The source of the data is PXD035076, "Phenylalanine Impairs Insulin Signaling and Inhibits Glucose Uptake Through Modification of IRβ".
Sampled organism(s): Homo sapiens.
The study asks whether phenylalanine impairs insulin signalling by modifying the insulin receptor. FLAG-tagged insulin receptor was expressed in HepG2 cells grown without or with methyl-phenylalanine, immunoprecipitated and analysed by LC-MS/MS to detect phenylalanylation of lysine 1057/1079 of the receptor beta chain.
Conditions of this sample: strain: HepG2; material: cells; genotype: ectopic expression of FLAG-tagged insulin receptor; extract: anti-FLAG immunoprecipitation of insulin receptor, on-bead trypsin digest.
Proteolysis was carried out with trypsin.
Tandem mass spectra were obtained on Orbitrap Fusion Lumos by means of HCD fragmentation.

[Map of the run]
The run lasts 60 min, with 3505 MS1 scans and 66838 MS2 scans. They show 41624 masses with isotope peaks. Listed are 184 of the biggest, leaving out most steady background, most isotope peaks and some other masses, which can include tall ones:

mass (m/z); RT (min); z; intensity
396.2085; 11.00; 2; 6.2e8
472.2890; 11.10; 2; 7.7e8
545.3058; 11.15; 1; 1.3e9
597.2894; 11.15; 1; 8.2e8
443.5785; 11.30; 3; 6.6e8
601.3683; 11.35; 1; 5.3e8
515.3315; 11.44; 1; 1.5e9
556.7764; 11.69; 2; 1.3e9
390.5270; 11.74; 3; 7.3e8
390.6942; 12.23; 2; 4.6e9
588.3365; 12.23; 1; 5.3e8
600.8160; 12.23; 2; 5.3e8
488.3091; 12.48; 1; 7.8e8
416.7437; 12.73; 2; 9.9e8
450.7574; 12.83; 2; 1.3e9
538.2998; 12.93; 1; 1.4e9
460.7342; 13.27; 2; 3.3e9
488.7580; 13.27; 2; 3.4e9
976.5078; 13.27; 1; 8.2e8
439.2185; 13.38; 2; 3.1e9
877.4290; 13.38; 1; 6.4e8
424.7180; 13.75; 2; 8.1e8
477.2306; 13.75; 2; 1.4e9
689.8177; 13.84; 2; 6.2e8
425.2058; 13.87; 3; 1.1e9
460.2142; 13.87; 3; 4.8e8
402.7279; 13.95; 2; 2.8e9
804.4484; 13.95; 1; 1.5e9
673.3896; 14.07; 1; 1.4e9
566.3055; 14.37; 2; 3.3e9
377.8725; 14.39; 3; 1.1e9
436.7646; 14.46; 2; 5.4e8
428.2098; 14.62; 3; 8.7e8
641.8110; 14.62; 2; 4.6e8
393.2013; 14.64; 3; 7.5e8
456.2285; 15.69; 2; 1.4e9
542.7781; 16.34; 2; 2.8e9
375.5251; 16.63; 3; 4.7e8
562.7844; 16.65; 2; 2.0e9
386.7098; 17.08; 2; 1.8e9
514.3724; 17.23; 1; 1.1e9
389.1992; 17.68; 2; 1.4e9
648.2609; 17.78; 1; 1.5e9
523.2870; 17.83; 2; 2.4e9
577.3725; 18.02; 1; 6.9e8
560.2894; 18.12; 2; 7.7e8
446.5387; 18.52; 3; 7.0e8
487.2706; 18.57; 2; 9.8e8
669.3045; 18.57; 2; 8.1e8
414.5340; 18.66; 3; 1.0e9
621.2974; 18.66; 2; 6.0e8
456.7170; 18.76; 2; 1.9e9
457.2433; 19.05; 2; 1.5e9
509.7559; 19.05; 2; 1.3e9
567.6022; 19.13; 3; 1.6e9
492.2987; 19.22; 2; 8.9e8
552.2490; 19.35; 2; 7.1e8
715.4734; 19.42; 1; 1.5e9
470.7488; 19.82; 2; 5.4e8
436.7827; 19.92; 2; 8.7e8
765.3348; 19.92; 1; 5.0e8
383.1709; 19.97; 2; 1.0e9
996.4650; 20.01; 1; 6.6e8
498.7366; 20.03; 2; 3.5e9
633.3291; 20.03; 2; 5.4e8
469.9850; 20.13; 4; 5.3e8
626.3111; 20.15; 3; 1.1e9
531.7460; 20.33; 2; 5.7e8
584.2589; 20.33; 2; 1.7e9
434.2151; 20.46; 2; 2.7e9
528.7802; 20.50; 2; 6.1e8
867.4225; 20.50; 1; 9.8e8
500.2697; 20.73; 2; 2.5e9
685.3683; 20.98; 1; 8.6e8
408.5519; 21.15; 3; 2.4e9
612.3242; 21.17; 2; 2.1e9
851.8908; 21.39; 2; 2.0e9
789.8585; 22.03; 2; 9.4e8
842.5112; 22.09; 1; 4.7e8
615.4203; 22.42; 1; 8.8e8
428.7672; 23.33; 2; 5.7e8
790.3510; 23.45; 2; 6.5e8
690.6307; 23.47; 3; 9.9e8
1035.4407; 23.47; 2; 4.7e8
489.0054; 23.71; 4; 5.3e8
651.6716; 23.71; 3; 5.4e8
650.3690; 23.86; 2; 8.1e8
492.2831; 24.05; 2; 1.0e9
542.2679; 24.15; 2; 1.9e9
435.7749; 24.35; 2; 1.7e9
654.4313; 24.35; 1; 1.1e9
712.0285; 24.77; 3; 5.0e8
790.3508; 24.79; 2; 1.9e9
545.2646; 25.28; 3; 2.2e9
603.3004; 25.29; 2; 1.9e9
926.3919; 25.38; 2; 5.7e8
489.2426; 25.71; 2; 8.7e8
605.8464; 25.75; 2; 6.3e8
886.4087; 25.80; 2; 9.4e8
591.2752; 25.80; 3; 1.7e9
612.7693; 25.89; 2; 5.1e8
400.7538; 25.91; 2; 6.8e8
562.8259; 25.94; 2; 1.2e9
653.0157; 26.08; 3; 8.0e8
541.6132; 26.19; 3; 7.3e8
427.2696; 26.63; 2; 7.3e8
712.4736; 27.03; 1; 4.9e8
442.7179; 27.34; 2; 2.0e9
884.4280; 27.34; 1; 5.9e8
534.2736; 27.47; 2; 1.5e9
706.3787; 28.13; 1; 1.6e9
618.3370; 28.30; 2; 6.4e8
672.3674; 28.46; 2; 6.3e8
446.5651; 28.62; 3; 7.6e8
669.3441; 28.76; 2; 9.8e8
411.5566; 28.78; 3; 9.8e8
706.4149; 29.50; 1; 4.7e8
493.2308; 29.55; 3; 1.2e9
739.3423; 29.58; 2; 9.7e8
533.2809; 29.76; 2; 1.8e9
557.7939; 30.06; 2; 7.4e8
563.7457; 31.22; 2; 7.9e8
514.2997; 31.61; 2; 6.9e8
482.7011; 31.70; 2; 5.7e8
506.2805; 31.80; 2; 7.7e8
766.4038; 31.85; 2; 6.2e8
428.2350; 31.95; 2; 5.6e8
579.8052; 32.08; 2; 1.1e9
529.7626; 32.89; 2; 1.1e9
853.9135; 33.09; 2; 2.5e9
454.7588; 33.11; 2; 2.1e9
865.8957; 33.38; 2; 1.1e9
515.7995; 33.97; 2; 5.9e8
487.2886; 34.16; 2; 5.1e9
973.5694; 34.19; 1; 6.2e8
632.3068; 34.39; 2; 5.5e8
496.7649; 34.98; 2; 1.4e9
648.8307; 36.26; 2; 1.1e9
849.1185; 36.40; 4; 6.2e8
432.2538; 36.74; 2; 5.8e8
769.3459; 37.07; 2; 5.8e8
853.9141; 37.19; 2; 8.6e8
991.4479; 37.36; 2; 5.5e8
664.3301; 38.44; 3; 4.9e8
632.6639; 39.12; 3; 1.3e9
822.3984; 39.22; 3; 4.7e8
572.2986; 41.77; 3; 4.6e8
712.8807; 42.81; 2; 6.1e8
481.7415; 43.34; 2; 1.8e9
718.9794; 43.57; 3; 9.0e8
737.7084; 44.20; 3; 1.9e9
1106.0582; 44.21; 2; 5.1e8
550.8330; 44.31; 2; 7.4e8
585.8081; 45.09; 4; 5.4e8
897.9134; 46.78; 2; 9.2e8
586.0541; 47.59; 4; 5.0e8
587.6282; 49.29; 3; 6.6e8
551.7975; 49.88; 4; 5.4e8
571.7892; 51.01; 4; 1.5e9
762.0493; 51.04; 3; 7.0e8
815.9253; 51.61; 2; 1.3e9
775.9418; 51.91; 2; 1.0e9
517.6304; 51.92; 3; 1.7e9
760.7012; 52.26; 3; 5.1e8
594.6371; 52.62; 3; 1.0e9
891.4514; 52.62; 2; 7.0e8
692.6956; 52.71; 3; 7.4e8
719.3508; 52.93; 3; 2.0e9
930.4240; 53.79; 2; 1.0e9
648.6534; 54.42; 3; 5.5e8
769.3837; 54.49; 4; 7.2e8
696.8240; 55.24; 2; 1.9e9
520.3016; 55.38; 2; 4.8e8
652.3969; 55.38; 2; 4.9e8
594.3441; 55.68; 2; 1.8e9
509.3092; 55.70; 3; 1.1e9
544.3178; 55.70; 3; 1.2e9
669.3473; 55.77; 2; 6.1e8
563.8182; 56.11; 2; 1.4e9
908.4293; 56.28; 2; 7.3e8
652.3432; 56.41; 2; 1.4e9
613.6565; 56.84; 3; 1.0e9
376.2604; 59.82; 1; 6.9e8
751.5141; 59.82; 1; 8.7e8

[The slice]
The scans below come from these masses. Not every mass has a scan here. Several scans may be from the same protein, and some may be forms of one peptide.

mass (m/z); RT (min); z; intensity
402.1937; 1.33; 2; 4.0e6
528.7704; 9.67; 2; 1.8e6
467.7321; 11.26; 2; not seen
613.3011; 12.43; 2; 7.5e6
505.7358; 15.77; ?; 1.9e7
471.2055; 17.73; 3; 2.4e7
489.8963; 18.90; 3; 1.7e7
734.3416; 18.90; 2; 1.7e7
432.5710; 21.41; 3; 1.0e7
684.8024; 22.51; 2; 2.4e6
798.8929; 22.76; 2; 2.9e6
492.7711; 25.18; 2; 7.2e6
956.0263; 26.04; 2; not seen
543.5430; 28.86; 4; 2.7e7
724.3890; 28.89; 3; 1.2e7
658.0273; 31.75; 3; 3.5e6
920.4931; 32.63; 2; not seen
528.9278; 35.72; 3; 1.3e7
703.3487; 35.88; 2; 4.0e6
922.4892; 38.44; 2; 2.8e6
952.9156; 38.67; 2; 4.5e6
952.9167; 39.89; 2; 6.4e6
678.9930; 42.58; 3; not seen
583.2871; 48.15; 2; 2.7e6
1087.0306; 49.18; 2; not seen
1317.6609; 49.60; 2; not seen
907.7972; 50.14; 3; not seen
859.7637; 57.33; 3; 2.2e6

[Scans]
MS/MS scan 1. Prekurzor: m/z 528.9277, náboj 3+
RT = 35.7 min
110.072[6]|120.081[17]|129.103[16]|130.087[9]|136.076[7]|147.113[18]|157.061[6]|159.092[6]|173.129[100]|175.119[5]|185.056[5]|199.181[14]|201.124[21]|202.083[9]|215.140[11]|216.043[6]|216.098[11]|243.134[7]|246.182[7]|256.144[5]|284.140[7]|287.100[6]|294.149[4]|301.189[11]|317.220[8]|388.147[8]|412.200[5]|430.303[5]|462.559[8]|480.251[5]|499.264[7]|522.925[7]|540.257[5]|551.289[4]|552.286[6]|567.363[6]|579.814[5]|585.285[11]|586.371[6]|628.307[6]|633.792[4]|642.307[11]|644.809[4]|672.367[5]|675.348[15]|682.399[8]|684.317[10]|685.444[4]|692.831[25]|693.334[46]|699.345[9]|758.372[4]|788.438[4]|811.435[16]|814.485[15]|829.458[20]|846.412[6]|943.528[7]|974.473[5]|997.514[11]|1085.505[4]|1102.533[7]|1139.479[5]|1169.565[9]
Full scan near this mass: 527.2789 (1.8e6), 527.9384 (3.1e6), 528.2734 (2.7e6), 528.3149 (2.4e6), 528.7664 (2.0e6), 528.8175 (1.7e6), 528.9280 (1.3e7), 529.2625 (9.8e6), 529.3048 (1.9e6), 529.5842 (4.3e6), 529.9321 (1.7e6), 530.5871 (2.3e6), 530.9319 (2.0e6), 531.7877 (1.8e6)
Labelled peaks: y1 +K (147.113) | y2 +V (246.182) | y3 +A (317.220) | y4 +L (430.303) | y5 +H (567.363) | y7 +ED (811.435) | y8 +W (997.514) | y8^2 (499.264) | y9 +D(cam) (1169.565) | y9^2 (585.285) | y10^2 +N (642.307) | y11^2 +T (692.831) | b2 +SL (201.124) | y1-H2O (129.103) | y1-NH3 (130.087) | y10-NH3^2 (633.792) | y11-NH3^2 (684.317) | a2 (173.129) | prec-H2O^3 (522.925) | internal LT (215.140) | internal TN (216.098) | internal ND(cam) (287.100) | internal TND(cam) (388.147) | Imm-H (110.072) | Imm-W (159.092)
Proposed peptide: SLTND(cam)WEDHLAVK
Est. probability: 90%
Other contenders: none

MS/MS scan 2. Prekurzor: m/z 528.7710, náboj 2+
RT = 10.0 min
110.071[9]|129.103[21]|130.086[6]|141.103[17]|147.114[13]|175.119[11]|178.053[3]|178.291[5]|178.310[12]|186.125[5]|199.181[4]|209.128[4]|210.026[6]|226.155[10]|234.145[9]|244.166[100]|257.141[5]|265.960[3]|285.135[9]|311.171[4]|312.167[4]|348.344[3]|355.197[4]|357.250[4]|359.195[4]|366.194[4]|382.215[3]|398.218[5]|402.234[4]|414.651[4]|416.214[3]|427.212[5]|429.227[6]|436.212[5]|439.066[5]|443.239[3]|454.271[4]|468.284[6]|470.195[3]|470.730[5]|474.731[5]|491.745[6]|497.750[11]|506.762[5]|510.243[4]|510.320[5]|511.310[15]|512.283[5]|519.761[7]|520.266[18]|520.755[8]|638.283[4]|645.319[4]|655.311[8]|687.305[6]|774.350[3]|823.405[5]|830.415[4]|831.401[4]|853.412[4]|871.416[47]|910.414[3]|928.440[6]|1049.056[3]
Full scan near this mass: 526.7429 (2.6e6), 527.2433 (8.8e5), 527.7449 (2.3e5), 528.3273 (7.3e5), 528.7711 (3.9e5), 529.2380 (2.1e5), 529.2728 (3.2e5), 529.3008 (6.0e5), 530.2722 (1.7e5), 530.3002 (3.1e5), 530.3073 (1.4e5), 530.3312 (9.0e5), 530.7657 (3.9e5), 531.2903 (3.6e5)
Labelled peaks: y1 +K (147.114) | y2 +S (234.145) | y4 +PA (402.234) | y6 +EN (645.319) | y7 +E (774.350) | y8 +P (871.416) | y8^2 (436.212) | b5 (655.311) | b7 +PA (823.405) | b8 +S (910.414) | y1-H2O (129.103) | y1-NH3 (130.086) | y8-H2O (853.412) | y8-H2O^2 (427.212) | b5-NH3 (638.283) | prec-H2O^2 (519.761) | prec-NH3^2 (520.266)
Proposed peptide: K(cam)PEENPASK
Est. probability: 55%
Other contenders: (cam)-KPEENPASK (confidence 30%)

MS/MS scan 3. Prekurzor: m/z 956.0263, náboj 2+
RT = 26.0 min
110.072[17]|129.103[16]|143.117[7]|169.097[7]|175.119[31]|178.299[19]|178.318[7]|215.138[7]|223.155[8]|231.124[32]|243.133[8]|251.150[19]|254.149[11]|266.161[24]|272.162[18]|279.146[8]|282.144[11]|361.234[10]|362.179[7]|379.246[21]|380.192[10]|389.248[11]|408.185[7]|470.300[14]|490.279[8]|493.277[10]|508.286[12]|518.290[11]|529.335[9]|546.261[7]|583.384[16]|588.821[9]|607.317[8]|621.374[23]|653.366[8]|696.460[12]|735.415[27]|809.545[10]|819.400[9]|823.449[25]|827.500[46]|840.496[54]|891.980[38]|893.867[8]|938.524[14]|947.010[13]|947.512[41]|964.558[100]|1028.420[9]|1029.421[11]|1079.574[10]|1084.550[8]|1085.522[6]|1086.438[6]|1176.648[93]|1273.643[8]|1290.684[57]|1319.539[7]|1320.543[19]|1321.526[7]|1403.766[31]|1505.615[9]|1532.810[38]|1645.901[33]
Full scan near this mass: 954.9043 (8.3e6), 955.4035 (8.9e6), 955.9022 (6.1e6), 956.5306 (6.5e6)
Labelled peaks: y1 +R (175.119) | y3 +TL (389.248) | y4 +E (518.290) | y7 +PIV (827.500) | y8 +H (964.558) | y10 +PD (1176.648) | y10^2 (588.821) | y11 +N (1290.684) | y12 +I (1403.766) | y13 +E (1532.810) | y14 +L (1645.901) | y14^2 (823.449) | y15^2 +H (891.980) | b2 +KH (266.161) | b3 +L (379.246) | b4 +E (508.286) | b5 +I (621.374) | b6 +N (735.415) | b9 +PDH (1084.550) | y11-NH3 (1273.643) | b3-H2O (361.234) | b4-H2O (490.279) | internal TL (215.138) | internal HL-CO (223.155) | internal LE (243.133) | internal HL (251.150) | internal HLE (380.192) | internal HLEI (493.277) | Imm-H (110.072)
Proposed peptide: KHLEINPDHPIVETLR
Est. probability: 99%
Other contenders: none

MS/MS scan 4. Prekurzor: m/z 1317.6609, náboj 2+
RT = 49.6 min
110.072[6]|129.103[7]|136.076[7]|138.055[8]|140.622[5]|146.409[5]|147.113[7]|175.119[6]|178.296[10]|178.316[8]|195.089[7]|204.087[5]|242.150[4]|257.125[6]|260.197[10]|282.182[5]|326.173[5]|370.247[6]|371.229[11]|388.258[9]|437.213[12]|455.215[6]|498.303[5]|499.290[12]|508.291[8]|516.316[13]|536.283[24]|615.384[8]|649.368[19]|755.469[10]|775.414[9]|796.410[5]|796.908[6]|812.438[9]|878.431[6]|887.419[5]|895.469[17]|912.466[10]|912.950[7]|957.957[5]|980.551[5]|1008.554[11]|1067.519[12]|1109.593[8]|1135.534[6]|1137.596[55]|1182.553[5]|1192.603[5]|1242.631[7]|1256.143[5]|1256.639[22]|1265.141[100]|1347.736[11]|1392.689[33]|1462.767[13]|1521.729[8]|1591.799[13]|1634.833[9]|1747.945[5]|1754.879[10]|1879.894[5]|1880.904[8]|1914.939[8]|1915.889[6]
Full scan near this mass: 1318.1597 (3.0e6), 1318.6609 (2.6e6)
Labelled peaks: none made
Proposed peptide: unidentified

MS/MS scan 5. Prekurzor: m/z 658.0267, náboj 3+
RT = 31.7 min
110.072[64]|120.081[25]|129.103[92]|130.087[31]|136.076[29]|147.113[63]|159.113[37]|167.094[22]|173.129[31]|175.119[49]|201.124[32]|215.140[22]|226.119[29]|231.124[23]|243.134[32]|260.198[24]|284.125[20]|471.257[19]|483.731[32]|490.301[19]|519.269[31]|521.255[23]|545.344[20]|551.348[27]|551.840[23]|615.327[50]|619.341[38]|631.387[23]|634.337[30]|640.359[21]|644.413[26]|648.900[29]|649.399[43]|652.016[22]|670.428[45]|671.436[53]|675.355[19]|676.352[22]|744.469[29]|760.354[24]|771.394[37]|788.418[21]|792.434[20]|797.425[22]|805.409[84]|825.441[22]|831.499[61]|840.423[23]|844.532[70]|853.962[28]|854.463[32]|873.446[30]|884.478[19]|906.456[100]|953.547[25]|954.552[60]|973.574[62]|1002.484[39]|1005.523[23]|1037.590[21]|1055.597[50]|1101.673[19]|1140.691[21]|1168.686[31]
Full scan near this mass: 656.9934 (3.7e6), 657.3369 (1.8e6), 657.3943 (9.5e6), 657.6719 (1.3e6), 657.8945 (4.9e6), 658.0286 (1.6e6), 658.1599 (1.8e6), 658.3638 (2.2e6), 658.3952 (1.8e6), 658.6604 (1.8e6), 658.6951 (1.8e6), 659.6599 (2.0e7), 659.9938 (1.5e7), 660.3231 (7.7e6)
Labelled peaks: y1 +R (175.119) | y5 (631.387) | y6 +I (744.469) | y7 +S (831.499) | y10^2 +PD(cam)H (619.341) | y11^2 +N (676.352) | y13^2 +EI (797.425) | y14^2 +L (853.962) | b13^2 (792.434) | y13-H2O^2 (788.418) | prec-H2O^3 (652.016) | Imm-H (110.072) | y14^2 13C (854.463)
Proposed peptide: KHLEINPD(cam)HSIIETLR
Est. probability: 40%
Other contenders: KHLEINPDH(cam)SIIETLR (confidence 35%)

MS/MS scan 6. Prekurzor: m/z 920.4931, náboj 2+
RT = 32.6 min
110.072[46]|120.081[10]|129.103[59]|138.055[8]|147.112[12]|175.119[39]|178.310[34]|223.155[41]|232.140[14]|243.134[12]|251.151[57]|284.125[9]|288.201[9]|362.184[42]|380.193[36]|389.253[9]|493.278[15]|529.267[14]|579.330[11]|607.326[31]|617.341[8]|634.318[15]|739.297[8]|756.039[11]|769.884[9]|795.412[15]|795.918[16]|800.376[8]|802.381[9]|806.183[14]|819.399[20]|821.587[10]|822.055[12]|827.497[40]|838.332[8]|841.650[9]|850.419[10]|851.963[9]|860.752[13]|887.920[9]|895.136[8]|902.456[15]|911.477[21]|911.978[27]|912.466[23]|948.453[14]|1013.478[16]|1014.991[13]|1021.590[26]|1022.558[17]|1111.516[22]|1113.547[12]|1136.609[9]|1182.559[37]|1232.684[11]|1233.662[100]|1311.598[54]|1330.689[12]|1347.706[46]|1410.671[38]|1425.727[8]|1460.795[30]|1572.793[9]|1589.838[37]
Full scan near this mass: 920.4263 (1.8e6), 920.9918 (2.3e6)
Against scan 3, this peptide measures about 71.07 Da lighter. The peaks in common include that scan's y1, y3 and y7. Moved by the same mass: that scan's b9 to 1013.478 (b8 here).
Labelled peaks: y1 +R (175.119) | y2 +L (288.201) | y3 +T (389.253) | y7 (827.497) | y8 +H(cam) (1021.590) | y9 +D (1136.609) | y10 +P (1233.662) | y10^2 (617.341) | y11 +N (1347.706) | y12 +I (1460.795) | y13 +E (1589.838) | y13^2 (795.412) | y14^2 +L (851.963) | b2 +HL (251.151) | b3 +E (380.193) | b4 +I (493.278) | b5 +N (607.326) | b7 +PD (819.399) | b8 +H(cam) (1013.478) | y11-NH3 (1330.689) | y13-NH3 (1572.793) | b3-H2O (362.184) | b7-NH3 (802.381) | a2 (223.155) | a5 (579.330) | prec-H2O^2 (911.477) | prec-NH3^2 (911.978) | internal LE (243.134) | Imm-H (110.072) | y13^2 13C (795.918)
Proposed peptide: HLEINPDH(cam)PIVETLR
Est. probability: 90%
Other contenders: none

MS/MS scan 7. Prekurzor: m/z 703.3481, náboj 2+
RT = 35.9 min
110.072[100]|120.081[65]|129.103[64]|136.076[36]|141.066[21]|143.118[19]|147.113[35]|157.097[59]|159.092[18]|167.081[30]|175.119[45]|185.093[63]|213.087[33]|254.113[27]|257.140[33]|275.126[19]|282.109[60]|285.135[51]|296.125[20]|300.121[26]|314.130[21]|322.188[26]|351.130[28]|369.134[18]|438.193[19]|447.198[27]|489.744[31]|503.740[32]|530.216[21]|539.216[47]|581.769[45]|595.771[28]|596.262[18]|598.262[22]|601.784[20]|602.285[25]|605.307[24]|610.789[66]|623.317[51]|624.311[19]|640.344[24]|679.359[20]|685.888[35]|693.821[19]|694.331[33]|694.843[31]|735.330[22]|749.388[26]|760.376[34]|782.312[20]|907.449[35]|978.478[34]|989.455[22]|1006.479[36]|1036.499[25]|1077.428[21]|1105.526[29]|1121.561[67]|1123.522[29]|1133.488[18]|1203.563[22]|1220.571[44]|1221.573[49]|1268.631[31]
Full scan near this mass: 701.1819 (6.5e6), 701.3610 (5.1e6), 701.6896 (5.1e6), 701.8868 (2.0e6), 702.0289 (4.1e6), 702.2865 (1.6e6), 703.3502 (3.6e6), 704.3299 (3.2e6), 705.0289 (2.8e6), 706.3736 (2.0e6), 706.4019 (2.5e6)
Labelled peaks: y1 +R (175.119) | y2 +F (322.188) | y6 (749.388) | y9 +SVE(cam) (1121.561) | y10 +F (1268.631) | b2 +HF (285.135) | a2 (257.140) | Imm-H (110.072) | Imm-F (120.081)
Proposed peptide: HFSVE(cam)GQLEFR
Est. probability: 65%
Other contenders: HFSVEGQLE(cam)FR (confidence 5%)

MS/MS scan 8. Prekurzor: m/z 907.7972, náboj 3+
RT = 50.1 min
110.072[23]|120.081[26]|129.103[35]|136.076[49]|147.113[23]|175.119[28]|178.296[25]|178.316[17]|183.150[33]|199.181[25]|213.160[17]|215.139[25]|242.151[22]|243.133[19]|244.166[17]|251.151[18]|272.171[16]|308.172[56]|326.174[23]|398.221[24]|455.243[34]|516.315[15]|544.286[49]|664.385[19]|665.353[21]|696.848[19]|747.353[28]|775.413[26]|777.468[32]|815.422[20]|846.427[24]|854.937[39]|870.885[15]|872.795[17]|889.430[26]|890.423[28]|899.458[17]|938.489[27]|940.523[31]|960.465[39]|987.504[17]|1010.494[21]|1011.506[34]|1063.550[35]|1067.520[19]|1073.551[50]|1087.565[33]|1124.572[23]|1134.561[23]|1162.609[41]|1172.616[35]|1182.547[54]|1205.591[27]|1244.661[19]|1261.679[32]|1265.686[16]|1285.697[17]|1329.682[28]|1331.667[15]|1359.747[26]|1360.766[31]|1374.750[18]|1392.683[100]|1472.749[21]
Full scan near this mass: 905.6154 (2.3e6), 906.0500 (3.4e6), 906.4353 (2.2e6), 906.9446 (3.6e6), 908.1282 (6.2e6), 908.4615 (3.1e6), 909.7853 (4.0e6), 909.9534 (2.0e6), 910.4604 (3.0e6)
Labelled peaks: y1 +K (147.113) | y4 +QQL (516.315) | y6 +C(cam)V (775.413) | y7 +Y (938.489) | y8 +E (1067.520) | y9 +D (1182.547) | y11 +PI (1392.683) | y11^2 (696.848) | b6 (664.385) | b7 +I (777.468) | b8 +Y (940.523) | b9 +M(ox) (1087.565) | b9^2 (544.286) | b11 +IE (1329.682) | b11^2 (665.353) | y1-H2O (129.103) | y18-H2O^2 (1134.561) | b11-CH4SO (1265.686) | internal HGL (308.172) | internal PID (326.174) | Imm-H (110.072) | Imm-Y (136.076)
Proposed peptide: KHGLEVIYM(ox)IEPIDEYC(cam)VQQLK
Est. probability: 99%
Other contenders: none

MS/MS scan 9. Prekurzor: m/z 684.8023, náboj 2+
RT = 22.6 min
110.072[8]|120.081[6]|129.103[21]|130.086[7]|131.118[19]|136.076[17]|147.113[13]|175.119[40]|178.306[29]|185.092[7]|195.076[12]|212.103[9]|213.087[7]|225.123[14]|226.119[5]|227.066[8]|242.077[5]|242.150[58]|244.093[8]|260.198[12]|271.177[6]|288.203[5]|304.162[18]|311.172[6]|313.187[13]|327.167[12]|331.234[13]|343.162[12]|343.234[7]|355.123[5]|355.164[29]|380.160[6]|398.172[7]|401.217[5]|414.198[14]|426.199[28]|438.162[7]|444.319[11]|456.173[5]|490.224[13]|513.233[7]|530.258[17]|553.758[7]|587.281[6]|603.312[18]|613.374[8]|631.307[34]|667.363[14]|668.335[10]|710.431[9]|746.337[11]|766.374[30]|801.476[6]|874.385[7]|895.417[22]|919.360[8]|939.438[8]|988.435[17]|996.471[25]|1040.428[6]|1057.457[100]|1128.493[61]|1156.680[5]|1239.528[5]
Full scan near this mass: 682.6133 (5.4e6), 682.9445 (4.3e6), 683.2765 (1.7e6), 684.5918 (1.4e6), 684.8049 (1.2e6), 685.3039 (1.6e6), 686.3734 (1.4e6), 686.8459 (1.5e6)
Labelled peaks: y1 +R (175.119) | y2 +E (304.162) | y3 +E(cam) (490.224) | y4 +L (603.312) | y5 +Y (766.374) | y6 +E (895.417) | y7 +T (996.471) | y8-H2O^2 (553.758) | b2-H2O (227.066) | b3-H2O (355.123) | b4-H2O (456.173) | Imm-Y (136.076)
Proposed peptide: EDQTEYLE(cam)ER
Est. probability: 70%
Other contenders: none

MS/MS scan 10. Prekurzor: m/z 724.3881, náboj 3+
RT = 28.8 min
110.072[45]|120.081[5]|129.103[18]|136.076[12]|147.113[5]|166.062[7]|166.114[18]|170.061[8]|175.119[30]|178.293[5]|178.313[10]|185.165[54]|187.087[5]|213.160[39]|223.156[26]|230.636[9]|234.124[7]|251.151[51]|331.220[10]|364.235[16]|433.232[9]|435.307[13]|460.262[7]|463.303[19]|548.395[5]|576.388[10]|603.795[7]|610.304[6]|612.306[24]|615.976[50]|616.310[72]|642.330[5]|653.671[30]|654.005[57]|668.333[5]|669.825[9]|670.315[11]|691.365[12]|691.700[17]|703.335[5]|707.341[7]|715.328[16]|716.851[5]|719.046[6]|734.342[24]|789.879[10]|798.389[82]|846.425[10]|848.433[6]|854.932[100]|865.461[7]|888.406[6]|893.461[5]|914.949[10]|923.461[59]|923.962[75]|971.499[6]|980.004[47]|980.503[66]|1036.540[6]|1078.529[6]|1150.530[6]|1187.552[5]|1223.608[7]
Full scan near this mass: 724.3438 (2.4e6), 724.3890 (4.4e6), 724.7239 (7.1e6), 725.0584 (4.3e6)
Labelled peaks: y1 +R (175.119) | y2 +R (331.220) | y2^2 (166.114) | y3 +E (460.262) | y3^2 (230.636) | y6 +YLE (865.461) | y6^2 (433.232) | y9 +QTE (1223.608) | y9^2 (612.306) | y10^2 +D (669.825) | y11^2 +E (734.342) | y12^2 +K (798.389) | y13^2 +L (854.932) | y14^2 +H (923.461) | y14^3 (615.976) | y15^2 +L (980.004) | y15^3 (653.671) | y16^2 +I (1036.540) | y16^3 (691.365) | b2 +VI (213.160) | b4 +LH (463.303) | b5 +L (576.388) | y6-NH3 (848.433) | y8-NH3 (1078.529) | y9-NH3^2 (603.795) | y12-NH3^2 (789.879) | y13-NH3^2 (846.425) | y14-NH3^2 (914.949) | y15-NH3^2 (971.499) | a2 (185.165) | a4 (435.307) | a5 (548.395) | internal LH-CO (223.156) | internal LH (251.151) | internal ILH (364.235) | Imm-H (110.072) | Imm-Y (136.076) | y14^3 13C (616.310) | y15^3 13C (654.005) | y16^3 13C (691.700) | y14^2 13C (923.962) | y15^2 13C (980.503)
Proposed peptide: VILHLKEDQTEYLEERR
Est. probability: 99%
Other contenders: none

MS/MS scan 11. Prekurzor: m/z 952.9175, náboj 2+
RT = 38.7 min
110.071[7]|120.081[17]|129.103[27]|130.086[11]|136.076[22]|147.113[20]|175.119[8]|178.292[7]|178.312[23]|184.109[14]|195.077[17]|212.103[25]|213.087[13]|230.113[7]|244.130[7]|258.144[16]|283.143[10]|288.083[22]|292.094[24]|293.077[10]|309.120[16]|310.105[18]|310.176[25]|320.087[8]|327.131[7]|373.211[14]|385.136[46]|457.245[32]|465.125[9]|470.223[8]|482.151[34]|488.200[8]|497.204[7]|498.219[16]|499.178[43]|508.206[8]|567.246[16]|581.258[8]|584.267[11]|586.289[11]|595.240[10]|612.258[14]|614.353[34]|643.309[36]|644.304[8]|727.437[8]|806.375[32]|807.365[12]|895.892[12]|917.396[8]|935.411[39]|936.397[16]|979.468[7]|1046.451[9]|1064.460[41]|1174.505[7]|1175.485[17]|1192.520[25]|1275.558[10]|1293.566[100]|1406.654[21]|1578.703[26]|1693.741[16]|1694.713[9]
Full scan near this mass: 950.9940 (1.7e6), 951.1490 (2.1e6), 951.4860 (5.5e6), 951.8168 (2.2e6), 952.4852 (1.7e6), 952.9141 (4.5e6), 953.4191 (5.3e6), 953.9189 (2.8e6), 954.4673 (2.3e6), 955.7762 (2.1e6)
Labelled peaks: y1 +K (147.113) | y2 +Y (310.176) | y3 +F (457.245) | y4 +E (586.289) | y5 +G (643.309) | y6 +Y (806.375) | y7 +E (935.411) | y8 +E (1064.460) | y9 +Q (1192.520) | y10 +T (1293.566) | y11 +I (1406.654) | y12 +D(cam) (1578.703) | y13 +D (1693.741) | y14^2 +P (895.892) | b2 +NP (212.103) | b3 +D (327.131) | b4 +D(cam) (499.178) | b5 +I (612.258) | y1-H2O (129.103) | y1-NH3 (130.086) | y7-H2O (917.396) | y8-H2O (1046.451) | y9-H2O (1174.505) | y9-NH3 (1175.485) | y10-H2O (1275.558) | b2-NH3 (195.077) | b3-H2O (309.120) | b3-NH3 (310.105) | b4-NH3 (482.151) | b5-NH3 (595.240) | a2 (184.109) | a5 (584.267) | internal PD (213.087) | internal TQ (230.113) | internal DD(cam) (288.083) | internal PDD(cam) (385.136) | internal TQEE (488.200) | internal YGEF (497.204) | internal PDD(cam)I (498.219) | Imm-F (120.081) | Imm-Y (136.076)
Proposed peptide: NPDD(cam)ITQEEYGEFYK
Est. probability: 90%
Other contenders: none

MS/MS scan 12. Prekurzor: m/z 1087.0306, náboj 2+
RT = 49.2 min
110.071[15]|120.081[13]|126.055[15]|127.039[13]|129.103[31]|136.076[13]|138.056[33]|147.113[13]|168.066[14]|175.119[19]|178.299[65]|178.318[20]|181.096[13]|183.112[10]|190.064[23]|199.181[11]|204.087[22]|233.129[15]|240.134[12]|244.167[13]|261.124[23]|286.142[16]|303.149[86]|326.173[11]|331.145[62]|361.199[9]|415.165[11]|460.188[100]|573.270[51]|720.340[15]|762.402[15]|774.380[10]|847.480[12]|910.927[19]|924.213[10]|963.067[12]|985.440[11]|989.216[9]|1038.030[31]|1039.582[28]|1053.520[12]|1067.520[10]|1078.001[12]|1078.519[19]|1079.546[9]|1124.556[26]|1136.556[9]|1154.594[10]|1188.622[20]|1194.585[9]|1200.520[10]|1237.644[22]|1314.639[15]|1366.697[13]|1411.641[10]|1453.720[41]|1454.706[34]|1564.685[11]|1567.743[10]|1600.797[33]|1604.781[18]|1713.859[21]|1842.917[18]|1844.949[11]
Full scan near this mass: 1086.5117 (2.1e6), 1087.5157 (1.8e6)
Labelled peaks: y1 +K (147.113) | y8 (1053.520) | y9 +A (1124.556) | y10 +L (1237.644) | y11 +E (1366.697) | y12 +S (1453.720) | y13 +F (1600.797) | y14 +L (1713.859) | y15 +E (1842.917) | b2 +(cam)-C(cam)L (331.145) | b3 +E (460.188) | b4 +L (573.270) | b5 +F (720.340) | y1-H2O (129.103) | a1 (190.064) | a2 (303.149) | prec-NH3^2 (1078.519) | Imm-F (120.081) | Imm-Y (136.076)
Proposed peptide: (cam)-C(cam)LELFSELAEDKENYKK
Est. probability: 75%
Other contenders: none

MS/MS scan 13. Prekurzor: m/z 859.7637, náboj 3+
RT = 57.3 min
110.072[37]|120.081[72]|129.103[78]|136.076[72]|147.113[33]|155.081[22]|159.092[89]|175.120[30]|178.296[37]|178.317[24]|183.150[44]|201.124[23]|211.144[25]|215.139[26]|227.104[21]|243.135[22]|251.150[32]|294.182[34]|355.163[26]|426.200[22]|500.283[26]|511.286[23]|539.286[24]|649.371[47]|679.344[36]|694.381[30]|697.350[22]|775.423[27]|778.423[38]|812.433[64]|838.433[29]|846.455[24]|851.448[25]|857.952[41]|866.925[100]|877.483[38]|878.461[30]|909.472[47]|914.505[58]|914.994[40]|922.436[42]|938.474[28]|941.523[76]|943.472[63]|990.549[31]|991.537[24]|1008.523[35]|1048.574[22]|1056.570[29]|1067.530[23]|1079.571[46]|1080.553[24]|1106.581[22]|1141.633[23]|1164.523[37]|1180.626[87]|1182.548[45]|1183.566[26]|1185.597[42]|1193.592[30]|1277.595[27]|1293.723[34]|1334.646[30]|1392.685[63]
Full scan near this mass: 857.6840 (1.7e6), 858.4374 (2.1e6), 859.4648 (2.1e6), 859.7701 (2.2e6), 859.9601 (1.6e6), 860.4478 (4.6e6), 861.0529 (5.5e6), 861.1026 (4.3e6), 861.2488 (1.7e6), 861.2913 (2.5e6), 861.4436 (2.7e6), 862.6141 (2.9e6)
Relative to scan 8, this peptide measures about 144.10 Da lighter. Recurring here: scan 8's y1, y6, y7, y8, y9 and y11. Moved by the same mass: scan 8's b9 to 943.472 (b8 here), b11 to 1185.597 (b10 here).
Labelled peaks: y1 +K (147.113) | y6 (775.423) | y7 +Y (938.474) | y8 +E (1067.530) | y9 +D (1182.548) | y11 +PI (1392.685) | b6 (649.371) | b7 +Y (812.433) | b8 +M (943.472) | b9 +I (1056.570) | b10 +E (1185.597) | y1-H2O (129.103) | y9-H2O (1164.523) | Imm-H (110.072) | Imm-Y (136.076)
Proposed peptide: HGLEVIYMIEPIDEYC(cam)VQQLK
Est. probability: 98%
Other contenders: none

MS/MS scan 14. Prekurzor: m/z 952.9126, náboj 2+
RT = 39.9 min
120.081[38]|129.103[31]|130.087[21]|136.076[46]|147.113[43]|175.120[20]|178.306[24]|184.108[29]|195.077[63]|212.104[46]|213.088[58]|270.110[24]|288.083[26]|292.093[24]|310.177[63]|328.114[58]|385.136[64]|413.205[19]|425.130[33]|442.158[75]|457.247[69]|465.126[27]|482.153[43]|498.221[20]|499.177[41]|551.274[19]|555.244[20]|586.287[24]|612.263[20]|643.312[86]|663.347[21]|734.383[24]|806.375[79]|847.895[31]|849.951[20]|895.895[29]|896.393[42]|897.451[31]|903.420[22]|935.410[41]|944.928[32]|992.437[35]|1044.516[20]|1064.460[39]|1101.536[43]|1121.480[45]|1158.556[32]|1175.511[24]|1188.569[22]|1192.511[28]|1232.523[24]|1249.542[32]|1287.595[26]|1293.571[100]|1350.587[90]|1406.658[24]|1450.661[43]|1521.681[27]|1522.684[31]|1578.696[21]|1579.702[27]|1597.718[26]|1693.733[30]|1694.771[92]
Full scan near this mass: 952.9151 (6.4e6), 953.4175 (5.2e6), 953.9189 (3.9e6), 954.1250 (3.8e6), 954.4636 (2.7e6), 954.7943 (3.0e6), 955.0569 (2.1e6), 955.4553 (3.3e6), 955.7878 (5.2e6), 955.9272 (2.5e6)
Labelled peaks: y1 +K (147.113) | y2 +Y (310.177) | y3 +F (457.247) | y4 +E (586.287) | y5 +G (643.312) | y6 +Y (806.375) | y7 +E(cam) (992.437) | y8 +E (1121.480) | y9 +Q (1249.542) | y10 +T (1350.587) | y12 +DI (1578.696) | y13 +D (1693.733) | y14^2 +P (895.895) | b2 +NP (212.104) | b4 +DD (442.158) | b5 +I (555.244) | y1-H2O (129.103) | y1-NH3 (130.087) | y9-NH3 (1232.523) | b2-NH3 (195.077) | b4-NH3 (425.130) | a2 (184.108) | internal PD (213.088) | internal PDD (328.114) | Imm-F (120.081) | Imm-Y (136.076) | y14^2 13C (896.393) | y12 13C (1579.702)
Proposed peptide: NPDDITQEE(cam)YGEFYK
Est. probability: 25%
Other contenders: NPD(cam)DITQEEYGEFYK (confidence 20%); NPDD(cam)ITQEEYGEFYK (confidence 15%); NPDDITQE(cam)EYGEFYK (confidence 10%)

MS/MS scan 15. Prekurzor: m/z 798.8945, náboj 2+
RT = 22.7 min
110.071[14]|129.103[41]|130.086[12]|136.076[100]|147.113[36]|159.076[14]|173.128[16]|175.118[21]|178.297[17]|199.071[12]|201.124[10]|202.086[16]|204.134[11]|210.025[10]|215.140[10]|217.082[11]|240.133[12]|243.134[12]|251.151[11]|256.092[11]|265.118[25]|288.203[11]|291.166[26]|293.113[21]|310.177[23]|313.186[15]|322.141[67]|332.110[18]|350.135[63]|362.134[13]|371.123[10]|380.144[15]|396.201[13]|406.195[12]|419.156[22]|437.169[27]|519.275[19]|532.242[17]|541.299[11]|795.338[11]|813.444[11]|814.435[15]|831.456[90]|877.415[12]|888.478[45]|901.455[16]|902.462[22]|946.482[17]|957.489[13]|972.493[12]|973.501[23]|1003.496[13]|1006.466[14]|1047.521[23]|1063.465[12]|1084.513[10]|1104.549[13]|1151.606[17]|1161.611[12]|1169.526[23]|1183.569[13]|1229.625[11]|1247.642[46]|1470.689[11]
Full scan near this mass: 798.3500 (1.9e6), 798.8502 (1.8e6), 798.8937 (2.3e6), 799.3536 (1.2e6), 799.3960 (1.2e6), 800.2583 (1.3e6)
Labelled peaks: y1 +K (147.113) | y2 +G (204.134) | y3 +S (291.166) | y4 +D (406.195) | y5 +L (519.275) | y8 +PSK (831.456) | y9 +D (946.482) | y10 +T (1047.521) | y12 +SL (1247.642) | b2 +(cam)-YE (350.135) | b3 +S (437.169) | y1-H2O (129.103) | y1-NH3 (130.086) | y8-H2O (813.444) | y8-NH3 (814.435) | y12-H2O (1229.625) | b3-H2O (419.156) | b4-H2O (532.242) | a2 (322.141) | internal SL-CO (173.128) | internal ES-H2O (199.071) | internal SL (201.124) | internal LT (215.140) | internal ES (217.082) | internal PSK (313.186) | internal PSKLD (541.299) | Imm-Y (136.076)
Proposed peptide: (cam)-YESLTDPSKLDSGK
Est. probability: 50%
Other contenders: YE(cam)SLTDPSKLDSGK (confidence 20%)

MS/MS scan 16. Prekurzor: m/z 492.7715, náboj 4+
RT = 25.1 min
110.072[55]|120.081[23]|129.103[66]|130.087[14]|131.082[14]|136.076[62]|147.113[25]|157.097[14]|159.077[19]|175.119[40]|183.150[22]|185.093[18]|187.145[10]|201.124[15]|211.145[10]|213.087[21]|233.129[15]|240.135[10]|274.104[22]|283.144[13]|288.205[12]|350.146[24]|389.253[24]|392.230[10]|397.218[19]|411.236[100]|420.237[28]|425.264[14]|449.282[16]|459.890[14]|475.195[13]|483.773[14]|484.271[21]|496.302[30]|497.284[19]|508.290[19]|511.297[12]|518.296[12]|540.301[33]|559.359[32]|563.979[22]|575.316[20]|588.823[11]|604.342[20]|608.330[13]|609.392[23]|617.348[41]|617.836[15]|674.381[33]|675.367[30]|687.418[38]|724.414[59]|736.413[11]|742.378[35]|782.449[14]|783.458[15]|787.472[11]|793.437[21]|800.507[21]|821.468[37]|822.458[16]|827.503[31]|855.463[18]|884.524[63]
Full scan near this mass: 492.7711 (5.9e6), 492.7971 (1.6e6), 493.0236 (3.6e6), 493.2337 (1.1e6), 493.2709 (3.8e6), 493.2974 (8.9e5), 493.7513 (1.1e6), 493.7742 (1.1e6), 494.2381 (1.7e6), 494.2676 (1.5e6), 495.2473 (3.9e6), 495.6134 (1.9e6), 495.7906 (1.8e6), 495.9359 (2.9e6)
Relative to scan 3, this peptide measures about 57.02 Da heavier. Shared peaks include that scan's b4, y1 and y3. Shifted by that mass: that scan's y4 to 575.316, y7 to 884.524.
Labelled peaks: y1 +R (175.119) | y2 +L (288.205) | y3 +T (389.253) | y4 +E(cam) (575.316) | y5 +V (674.381) | y6 +I (787.472) | y7 +P (884.524) | y8^2 +H (511.297) | b4 (508.290) | y10-H2O^2 (608.330) | b5-NH3 (604.342) | internal PDH (350.146) | Imm-H (110.072)
Proposed peptide: KHLEINPDHPIVE(cam)TLR
Est. probability: 70%
Other contenders: none

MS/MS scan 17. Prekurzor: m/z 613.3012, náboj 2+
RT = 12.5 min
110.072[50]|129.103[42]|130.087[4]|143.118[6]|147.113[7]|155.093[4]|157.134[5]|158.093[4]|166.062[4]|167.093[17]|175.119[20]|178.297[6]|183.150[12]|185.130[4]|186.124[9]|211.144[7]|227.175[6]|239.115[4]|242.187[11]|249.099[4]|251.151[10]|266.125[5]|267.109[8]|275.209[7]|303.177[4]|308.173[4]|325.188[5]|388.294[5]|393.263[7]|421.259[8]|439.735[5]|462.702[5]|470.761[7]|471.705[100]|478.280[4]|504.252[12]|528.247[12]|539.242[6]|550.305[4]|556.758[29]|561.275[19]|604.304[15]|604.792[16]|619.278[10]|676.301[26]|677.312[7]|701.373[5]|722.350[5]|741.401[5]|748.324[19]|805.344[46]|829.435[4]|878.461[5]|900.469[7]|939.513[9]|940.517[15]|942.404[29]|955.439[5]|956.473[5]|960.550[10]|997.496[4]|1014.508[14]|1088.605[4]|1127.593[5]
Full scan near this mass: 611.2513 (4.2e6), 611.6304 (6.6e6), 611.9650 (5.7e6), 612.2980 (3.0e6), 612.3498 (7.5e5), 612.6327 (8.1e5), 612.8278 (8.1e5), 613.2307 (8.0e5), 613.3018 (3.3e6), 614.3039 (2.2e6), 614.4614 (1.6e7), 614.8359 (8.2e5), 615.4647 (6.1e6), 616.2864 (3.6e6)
Labelled peaks: y1 +R (175.119) | y4 +SQN (504.252) | y5 +D(cam) (676.301) | y6 +E (805.344) | y7 +H (942.404) | y7^2 (471.705) | y8^2 +I (528.247) | y9^2 +G (556.758) | b4 (421.259) | b5 +E (550.305) | b6 +D(cam) (722.350) | y1-NH3 (158.093) | y7-H2O^2 (462.702) | a2 (143.118) | a4 (393.263) | prec-NH3^2 (604.792) | internal HE-CO (239.115) | internal HE-H2O (249.099) | internal IH (251.151) | internal HE (267.109) | internal GIH (308.173) | Imm-H (110.072)
Proposed peptide: LGIHED(cam)SQNR
Est. probability: 70%
Other contenders: none

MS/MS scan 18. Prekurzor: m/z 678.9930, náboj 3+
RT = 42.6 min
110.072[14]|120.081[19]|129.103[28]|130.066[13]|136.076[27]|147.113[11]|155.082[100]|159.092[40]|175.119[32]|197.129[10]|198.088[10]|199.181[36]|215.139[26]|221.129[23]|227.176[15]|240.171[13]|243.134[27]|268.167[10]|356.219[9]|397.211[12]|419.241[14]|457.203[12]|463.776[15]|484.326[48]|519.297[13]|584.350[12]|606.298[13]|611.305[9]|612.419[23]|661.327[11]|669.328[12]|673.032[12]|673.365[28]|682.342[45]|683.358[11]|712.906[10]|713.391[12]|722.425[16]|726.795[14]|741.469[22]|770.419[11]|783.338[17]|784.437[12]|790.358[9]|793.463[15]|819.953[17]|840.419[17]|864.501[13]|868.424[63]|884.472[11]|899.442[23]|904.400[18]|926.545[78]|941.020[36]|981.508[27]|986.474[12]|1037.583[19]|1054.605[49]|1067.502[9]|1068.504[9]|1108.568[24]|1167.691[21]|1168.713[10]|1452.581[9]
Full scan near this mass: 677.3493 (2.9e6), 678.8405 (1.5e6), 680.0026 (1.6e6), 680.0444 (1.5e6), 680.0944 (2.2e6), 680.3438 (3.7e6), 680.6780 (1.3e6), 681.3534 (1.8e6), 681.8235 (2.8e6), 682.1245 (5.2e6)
Labelled peaks: none made
Proposed peptide: not identified

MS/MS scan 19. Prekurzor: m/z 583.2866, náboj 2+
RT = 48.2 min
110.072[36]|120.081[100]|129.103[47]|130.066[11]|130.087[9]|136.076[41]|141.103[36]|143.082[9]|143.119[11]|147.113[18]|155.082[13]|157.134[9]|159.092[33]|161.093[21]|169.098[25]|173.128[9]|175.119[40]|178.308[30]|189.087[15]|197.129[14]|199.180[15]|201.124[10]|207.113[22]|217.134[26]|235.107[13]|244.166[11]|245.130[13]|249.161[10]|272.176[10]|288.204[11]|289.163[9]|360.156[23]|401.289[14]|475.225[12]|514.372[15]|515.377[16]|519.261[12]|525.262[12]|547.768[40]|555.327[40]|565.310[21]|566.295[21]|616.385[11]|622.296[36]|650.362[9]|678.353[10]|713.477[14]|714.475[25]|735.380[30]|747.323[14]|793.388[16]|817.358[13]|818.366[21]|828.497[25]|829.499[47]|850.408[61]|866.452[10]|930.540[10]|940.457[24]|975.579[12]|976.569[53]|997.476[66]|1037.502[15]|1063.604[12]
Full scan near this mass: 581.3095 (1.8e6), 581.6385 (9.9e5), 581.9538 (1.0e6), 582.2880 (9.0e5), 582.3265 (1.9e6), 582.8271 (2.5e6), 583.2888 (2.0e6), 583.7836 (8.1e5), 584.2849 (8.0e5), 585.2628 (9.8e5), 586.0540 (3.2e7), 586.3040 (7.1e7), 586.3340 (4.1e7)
Labelled peaks: y1 +R (175.119) | y2 +N (289.163) | y3 +E(cam) (475.225) | y4 +F (622.296) | y5 +L (735.380) | y6 +D (850.408) | y7 +F (997.476) | y8^2 +P (547.768) | b2 +AP (169.098) | a2 (141.103) | internal PFD (360.156) | Imm-F (120.081)
Proposed peptide: APFDLFE(cam)NR
Est. probability: 90%
Other contenders: none

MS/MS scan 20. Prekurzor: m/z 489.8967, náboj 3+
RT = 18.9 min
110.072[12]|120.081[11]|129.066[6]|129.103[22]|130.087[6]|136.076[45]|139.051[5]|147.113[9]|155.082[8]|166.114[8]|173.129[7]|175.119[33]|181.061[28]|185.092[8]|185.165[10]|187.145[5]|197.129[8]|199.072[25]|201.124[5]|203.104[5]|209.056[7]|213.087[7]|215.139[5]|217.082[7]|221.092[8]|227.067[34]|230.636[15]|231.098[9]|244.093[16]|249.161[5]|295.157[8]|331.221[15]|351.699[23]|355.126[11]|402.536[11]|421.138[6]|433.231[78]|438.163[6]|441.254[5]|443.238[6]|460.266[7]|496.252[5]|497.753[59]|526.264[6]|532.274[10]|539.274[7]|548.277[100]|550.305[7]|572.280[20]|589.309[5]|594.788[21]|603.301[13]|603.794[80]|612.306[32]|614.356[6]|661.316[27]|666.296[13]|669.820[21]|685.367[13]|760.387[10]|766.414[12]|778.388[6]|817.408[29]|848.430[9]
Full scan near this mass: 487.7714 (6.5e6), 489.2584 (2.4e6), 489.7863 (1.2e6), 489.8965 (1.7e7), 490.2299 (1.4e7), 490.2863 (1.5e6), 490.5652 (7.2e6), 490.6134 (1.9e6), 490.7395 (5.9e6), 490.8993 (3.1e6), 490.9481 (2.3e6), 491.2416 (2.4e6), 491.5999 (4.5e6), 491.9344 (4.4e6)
Relative to scan 10, the neutral mass is about 703.47 Da lighter. Recurring here: scan 10's y1, y2, y2^2, y3, y3^2, y6^2, y9^2 and y10^2.
Labelled peaks: y1 +R (175.119) | y2 +R (331.221) | y2^2 (166.114) | y3 +E (460.266) | y3^2 (230.636) | y4 +E (589.309) | y4^2 (295.157) | y5^2 +L (351.699) | y6^2 +Y (433.231) | y7^2 +E (497.753) | y8^2 +T (548.277) | y9^2 +Q (612.306) | y10^2 +D (669.820) | y3-NH3 (443.238) | y4-NH3 (572.280) | y5-NH3 (685.367) | y6-NH3 (848.430) | y8-H2O^2 (539.274) | y9-H2O^2 (603.301) | y9-NH3^2 (603.794) | b2-H2O (227.067) | b3-H2O (355.126) | a2 (217.082) | internal TE-CO (203.104) | internal TE-H2O (213.087) | internal TE (231.098) | internal DQ (244.093) | Imm-Y (136.076)
Proposed peptide: EDQTEYLEERR
Est. probability: 99%
Other contenders: none

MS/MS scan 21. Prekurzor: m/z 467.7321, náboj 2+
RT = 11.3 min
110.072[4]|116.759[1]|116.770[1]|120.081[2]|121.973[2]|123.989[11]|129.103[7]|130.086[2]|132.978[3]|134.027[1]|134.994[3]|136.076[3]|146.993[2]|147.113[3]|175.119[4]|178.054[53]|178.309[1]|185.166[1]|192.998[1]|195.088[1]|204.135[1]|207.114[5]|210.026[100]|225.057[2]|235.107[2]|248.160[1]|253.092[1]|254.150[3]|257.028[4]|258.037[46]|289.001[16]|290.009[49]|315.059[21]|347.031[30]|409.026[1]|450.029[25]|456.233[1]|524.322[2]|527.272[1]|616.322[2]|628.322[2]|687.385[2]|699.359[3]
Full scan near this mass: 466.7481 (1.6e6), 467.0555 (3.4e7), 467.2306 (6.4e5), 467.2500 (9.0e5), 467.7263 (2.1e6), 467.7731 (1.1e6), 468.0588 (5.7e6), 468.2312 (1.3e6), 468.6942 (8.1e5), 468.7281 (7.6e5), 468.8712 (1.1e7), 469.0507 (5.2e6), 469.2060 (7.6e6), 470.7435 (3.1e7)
Labelled peaks: none made
Proposed peptide: no peptide assigned

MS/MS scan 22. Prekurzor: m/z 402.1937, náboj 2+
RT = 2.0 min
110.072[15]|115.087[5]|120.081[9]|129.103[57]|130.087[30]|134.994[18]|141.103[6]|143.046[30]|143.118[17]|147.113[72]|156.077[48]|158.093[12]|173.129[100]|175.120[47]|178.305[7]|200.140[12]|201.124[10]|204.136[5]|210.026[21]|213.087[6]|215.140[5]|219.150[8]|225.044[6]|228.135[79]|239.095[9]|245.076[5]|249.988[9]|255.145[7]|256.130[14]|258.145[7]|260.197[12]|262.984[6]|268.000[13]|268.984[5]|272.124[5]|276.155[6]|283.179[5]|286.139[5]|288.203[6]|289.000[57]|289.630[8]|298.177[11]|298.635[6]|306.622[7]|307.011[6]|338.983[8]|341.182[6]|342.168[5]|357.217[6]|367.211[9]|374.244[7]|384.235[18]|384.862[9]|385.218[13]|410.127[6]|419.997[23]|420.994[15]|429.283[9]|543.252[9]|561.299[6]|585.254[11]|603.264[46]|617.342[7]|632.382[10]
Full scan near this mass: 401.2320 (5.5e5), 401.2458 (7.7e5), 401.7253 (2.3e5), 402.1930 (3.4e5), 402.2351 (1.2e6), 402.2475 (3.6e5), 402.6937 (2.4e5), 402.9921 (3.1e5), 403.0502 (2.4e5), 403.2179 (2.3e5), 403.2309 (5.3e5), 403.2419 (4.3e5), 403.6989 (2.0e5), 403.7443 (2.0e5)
Labelled peaks: y1 +K (147.113) | y5 (603.264) | b2 +SL (201.124) | y1-H2O (129.103) | y1-NH3 (130.087) | y3-H2O (341.182) | y3-NH3 (342.168) | y5-H2O (585.254) | a2 (173.129)
Proposed peptide: SLEDDPK
Est. probability: 15%
Other contenders: SIEDDPK (confidence 15%)

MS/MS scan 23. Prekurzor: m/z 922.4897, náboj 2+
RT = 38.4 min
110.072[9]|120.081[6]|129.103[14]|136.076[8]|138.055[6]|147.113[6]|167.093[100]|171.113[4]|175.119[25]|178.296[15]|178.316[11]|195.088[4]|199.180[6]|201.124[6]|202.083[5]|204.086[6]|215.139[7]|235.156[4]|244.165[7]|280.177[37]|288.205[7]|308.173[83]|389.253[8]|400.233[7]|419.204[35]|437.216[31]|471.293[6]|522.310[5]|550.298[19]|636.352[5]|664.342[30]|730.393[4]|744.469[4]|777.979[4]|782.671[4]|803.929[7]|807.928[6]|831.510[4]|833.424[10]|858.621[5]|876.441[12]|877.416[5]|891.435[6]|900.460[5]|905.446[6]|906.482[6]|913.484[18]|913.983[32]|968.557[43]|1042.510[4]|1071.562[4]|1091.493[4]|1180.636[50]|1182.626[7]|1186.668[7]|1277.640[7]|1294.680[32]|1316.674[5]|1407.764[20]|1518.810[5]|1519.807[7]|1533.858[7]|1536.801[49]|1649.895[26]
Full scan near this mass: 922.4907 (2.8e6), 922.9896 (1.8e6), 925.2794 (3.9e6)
Labelled peaks: y1 +R (175.119) | y2 +L (288.205) | y3 +T (389.253) | y6 +IIE (744.469) | y8 +HS (968.557) | y10 +PD (1180.636) | y11 +N (1294.680) | y12 +I (1407.764) | y13 +E (1536.801) | y14 +L (1649.895) | b2 +H(cam)L (308.173) | b3 +E (437.216) | b4 +I (550.298) | b5 +N (664.342) | y11-NH3 (1277.640) | y13-H2O (1518.810) | b3-H2O (419.204) | a1 (167.093) | a2 (280.177) | a4 (522.310) | a5 (636.352) | prec-H2O^2 (913.484) | prec-NH3^2 (913.983) | internal SI (201.124) | internal TL (215.139) | Imm-H (110.072) | y13-H2O 13C (1519.807)
Proposed peptide: H(cam)LEINPDHSIIETLR
Est. probability: 60%
Other contenders: (cam)-HLEINPDHSIIETLR (confidence 30%)

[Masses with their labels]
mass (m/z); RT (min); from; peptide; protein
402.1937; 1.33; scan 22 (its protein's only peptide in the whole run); SLEDDPK (only a guess); NEB, if the peptide is right (rests on one peptide)
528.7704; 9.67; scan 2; K(cam)PEENPASK (site uncertain); EIF4B
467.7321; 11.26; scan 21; unknown; -
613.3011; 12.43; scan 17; LGIHED(cam)SQNR (uncertain); HSP90AA1, if the peptide is right
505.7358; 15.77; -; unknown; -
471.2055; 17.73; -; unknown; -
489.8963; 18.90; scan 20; EDQTEYLEERR; HSP90AB1 (or a close relative)
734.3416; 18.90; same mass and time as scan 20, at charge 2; EDQTEYLEERR; HSP90AB1 (or a close relative)
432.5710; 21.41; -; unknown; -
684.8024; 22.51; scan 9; EDQTEYLE(cam)ER (uncertain); HSP90AB1 (or a close relative), if the peptide is right
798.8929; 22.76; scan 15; (cam)-YESLTDPSKLDSGK (uncertain); HSP90AB1 (or a close relative), if the peptide is right
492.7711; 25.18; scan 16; KHLEINPDHPIVE(cam)TLR (uncertain); HSP90AB1, if the peptide is right
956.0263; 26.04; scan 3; KHLEINPDHPIVETLR; HSP90AB1
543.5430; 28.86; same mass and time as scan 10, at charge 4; VILHLKEDQTEYLEERR; HSP90AB1 (or a close relative)
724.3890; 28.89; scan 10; VILHLKEDQTEYLEERR; HSP90AB1 (or a close relative)
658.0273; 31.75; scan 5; KHLEINPD(cam)HSIIETLR (only a guess); HSP90AA1, if the peptide is right
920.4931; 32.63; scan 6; HLEINPDH(cam)PIVETLR; HSP90AB1
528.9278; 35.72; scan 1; SLTND(cam)WEDHLAVK; HSP90AB1 (or a close relative)
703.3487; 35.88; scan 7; HFSVE(cam)GQLEFR (uncertain); HSP90AB1 (or a close relative), if the peptide is right
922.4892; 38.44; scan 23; H(cam)LEINPDHSIIETLR (site uncertain); HSP90AA1
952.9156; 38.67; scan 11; NPDD(cam)ITQEEYGEFYK; HSP90AB1
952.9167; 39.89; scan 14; NPDDITQEE(cam)YGEFYK (only a guess); HSP90AB1, if the peptide is right
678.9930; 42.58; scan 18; unknown; -
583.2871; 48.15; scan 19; APFDLFE(cam)NR; HSP90AA1
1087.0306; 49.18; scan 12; (cam)-C(cam)LELFSELAEDKENYKK (uncertain); HSP90AB1, if the peptide is right
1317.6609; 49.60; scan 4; unknown; -
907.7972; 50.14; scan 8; KHGLEVIYM(ox)IEPIDEYC(cam)VQQLK; HSP90AA1
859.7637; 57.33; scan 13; HGLEVIYMIEPIDEYC(cam)VQQLK; HSP90AA1

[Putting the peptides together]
- Scans 1, 3, 6, 10, 11 and 20: 6 peptides of Heat shock protein HSP 90-beta (HSP90AB1, P08238). These scans cover residues 181-197, 292-319 and 624-639 of its 724 residues. 3 of the peptides could also come from a close relative. Scans 7, 9, 12, 14, 15 and 16 may belong here too.
- Scans 8, 13, 19 and 23: 4 peptides of Heat shock protein HSP 90-alpha (HSP90AA1, P07900). These scans cover residues 347-355, 513-534 and 633-647 of its 732 residues. Scans 5 and 17 may belong here too.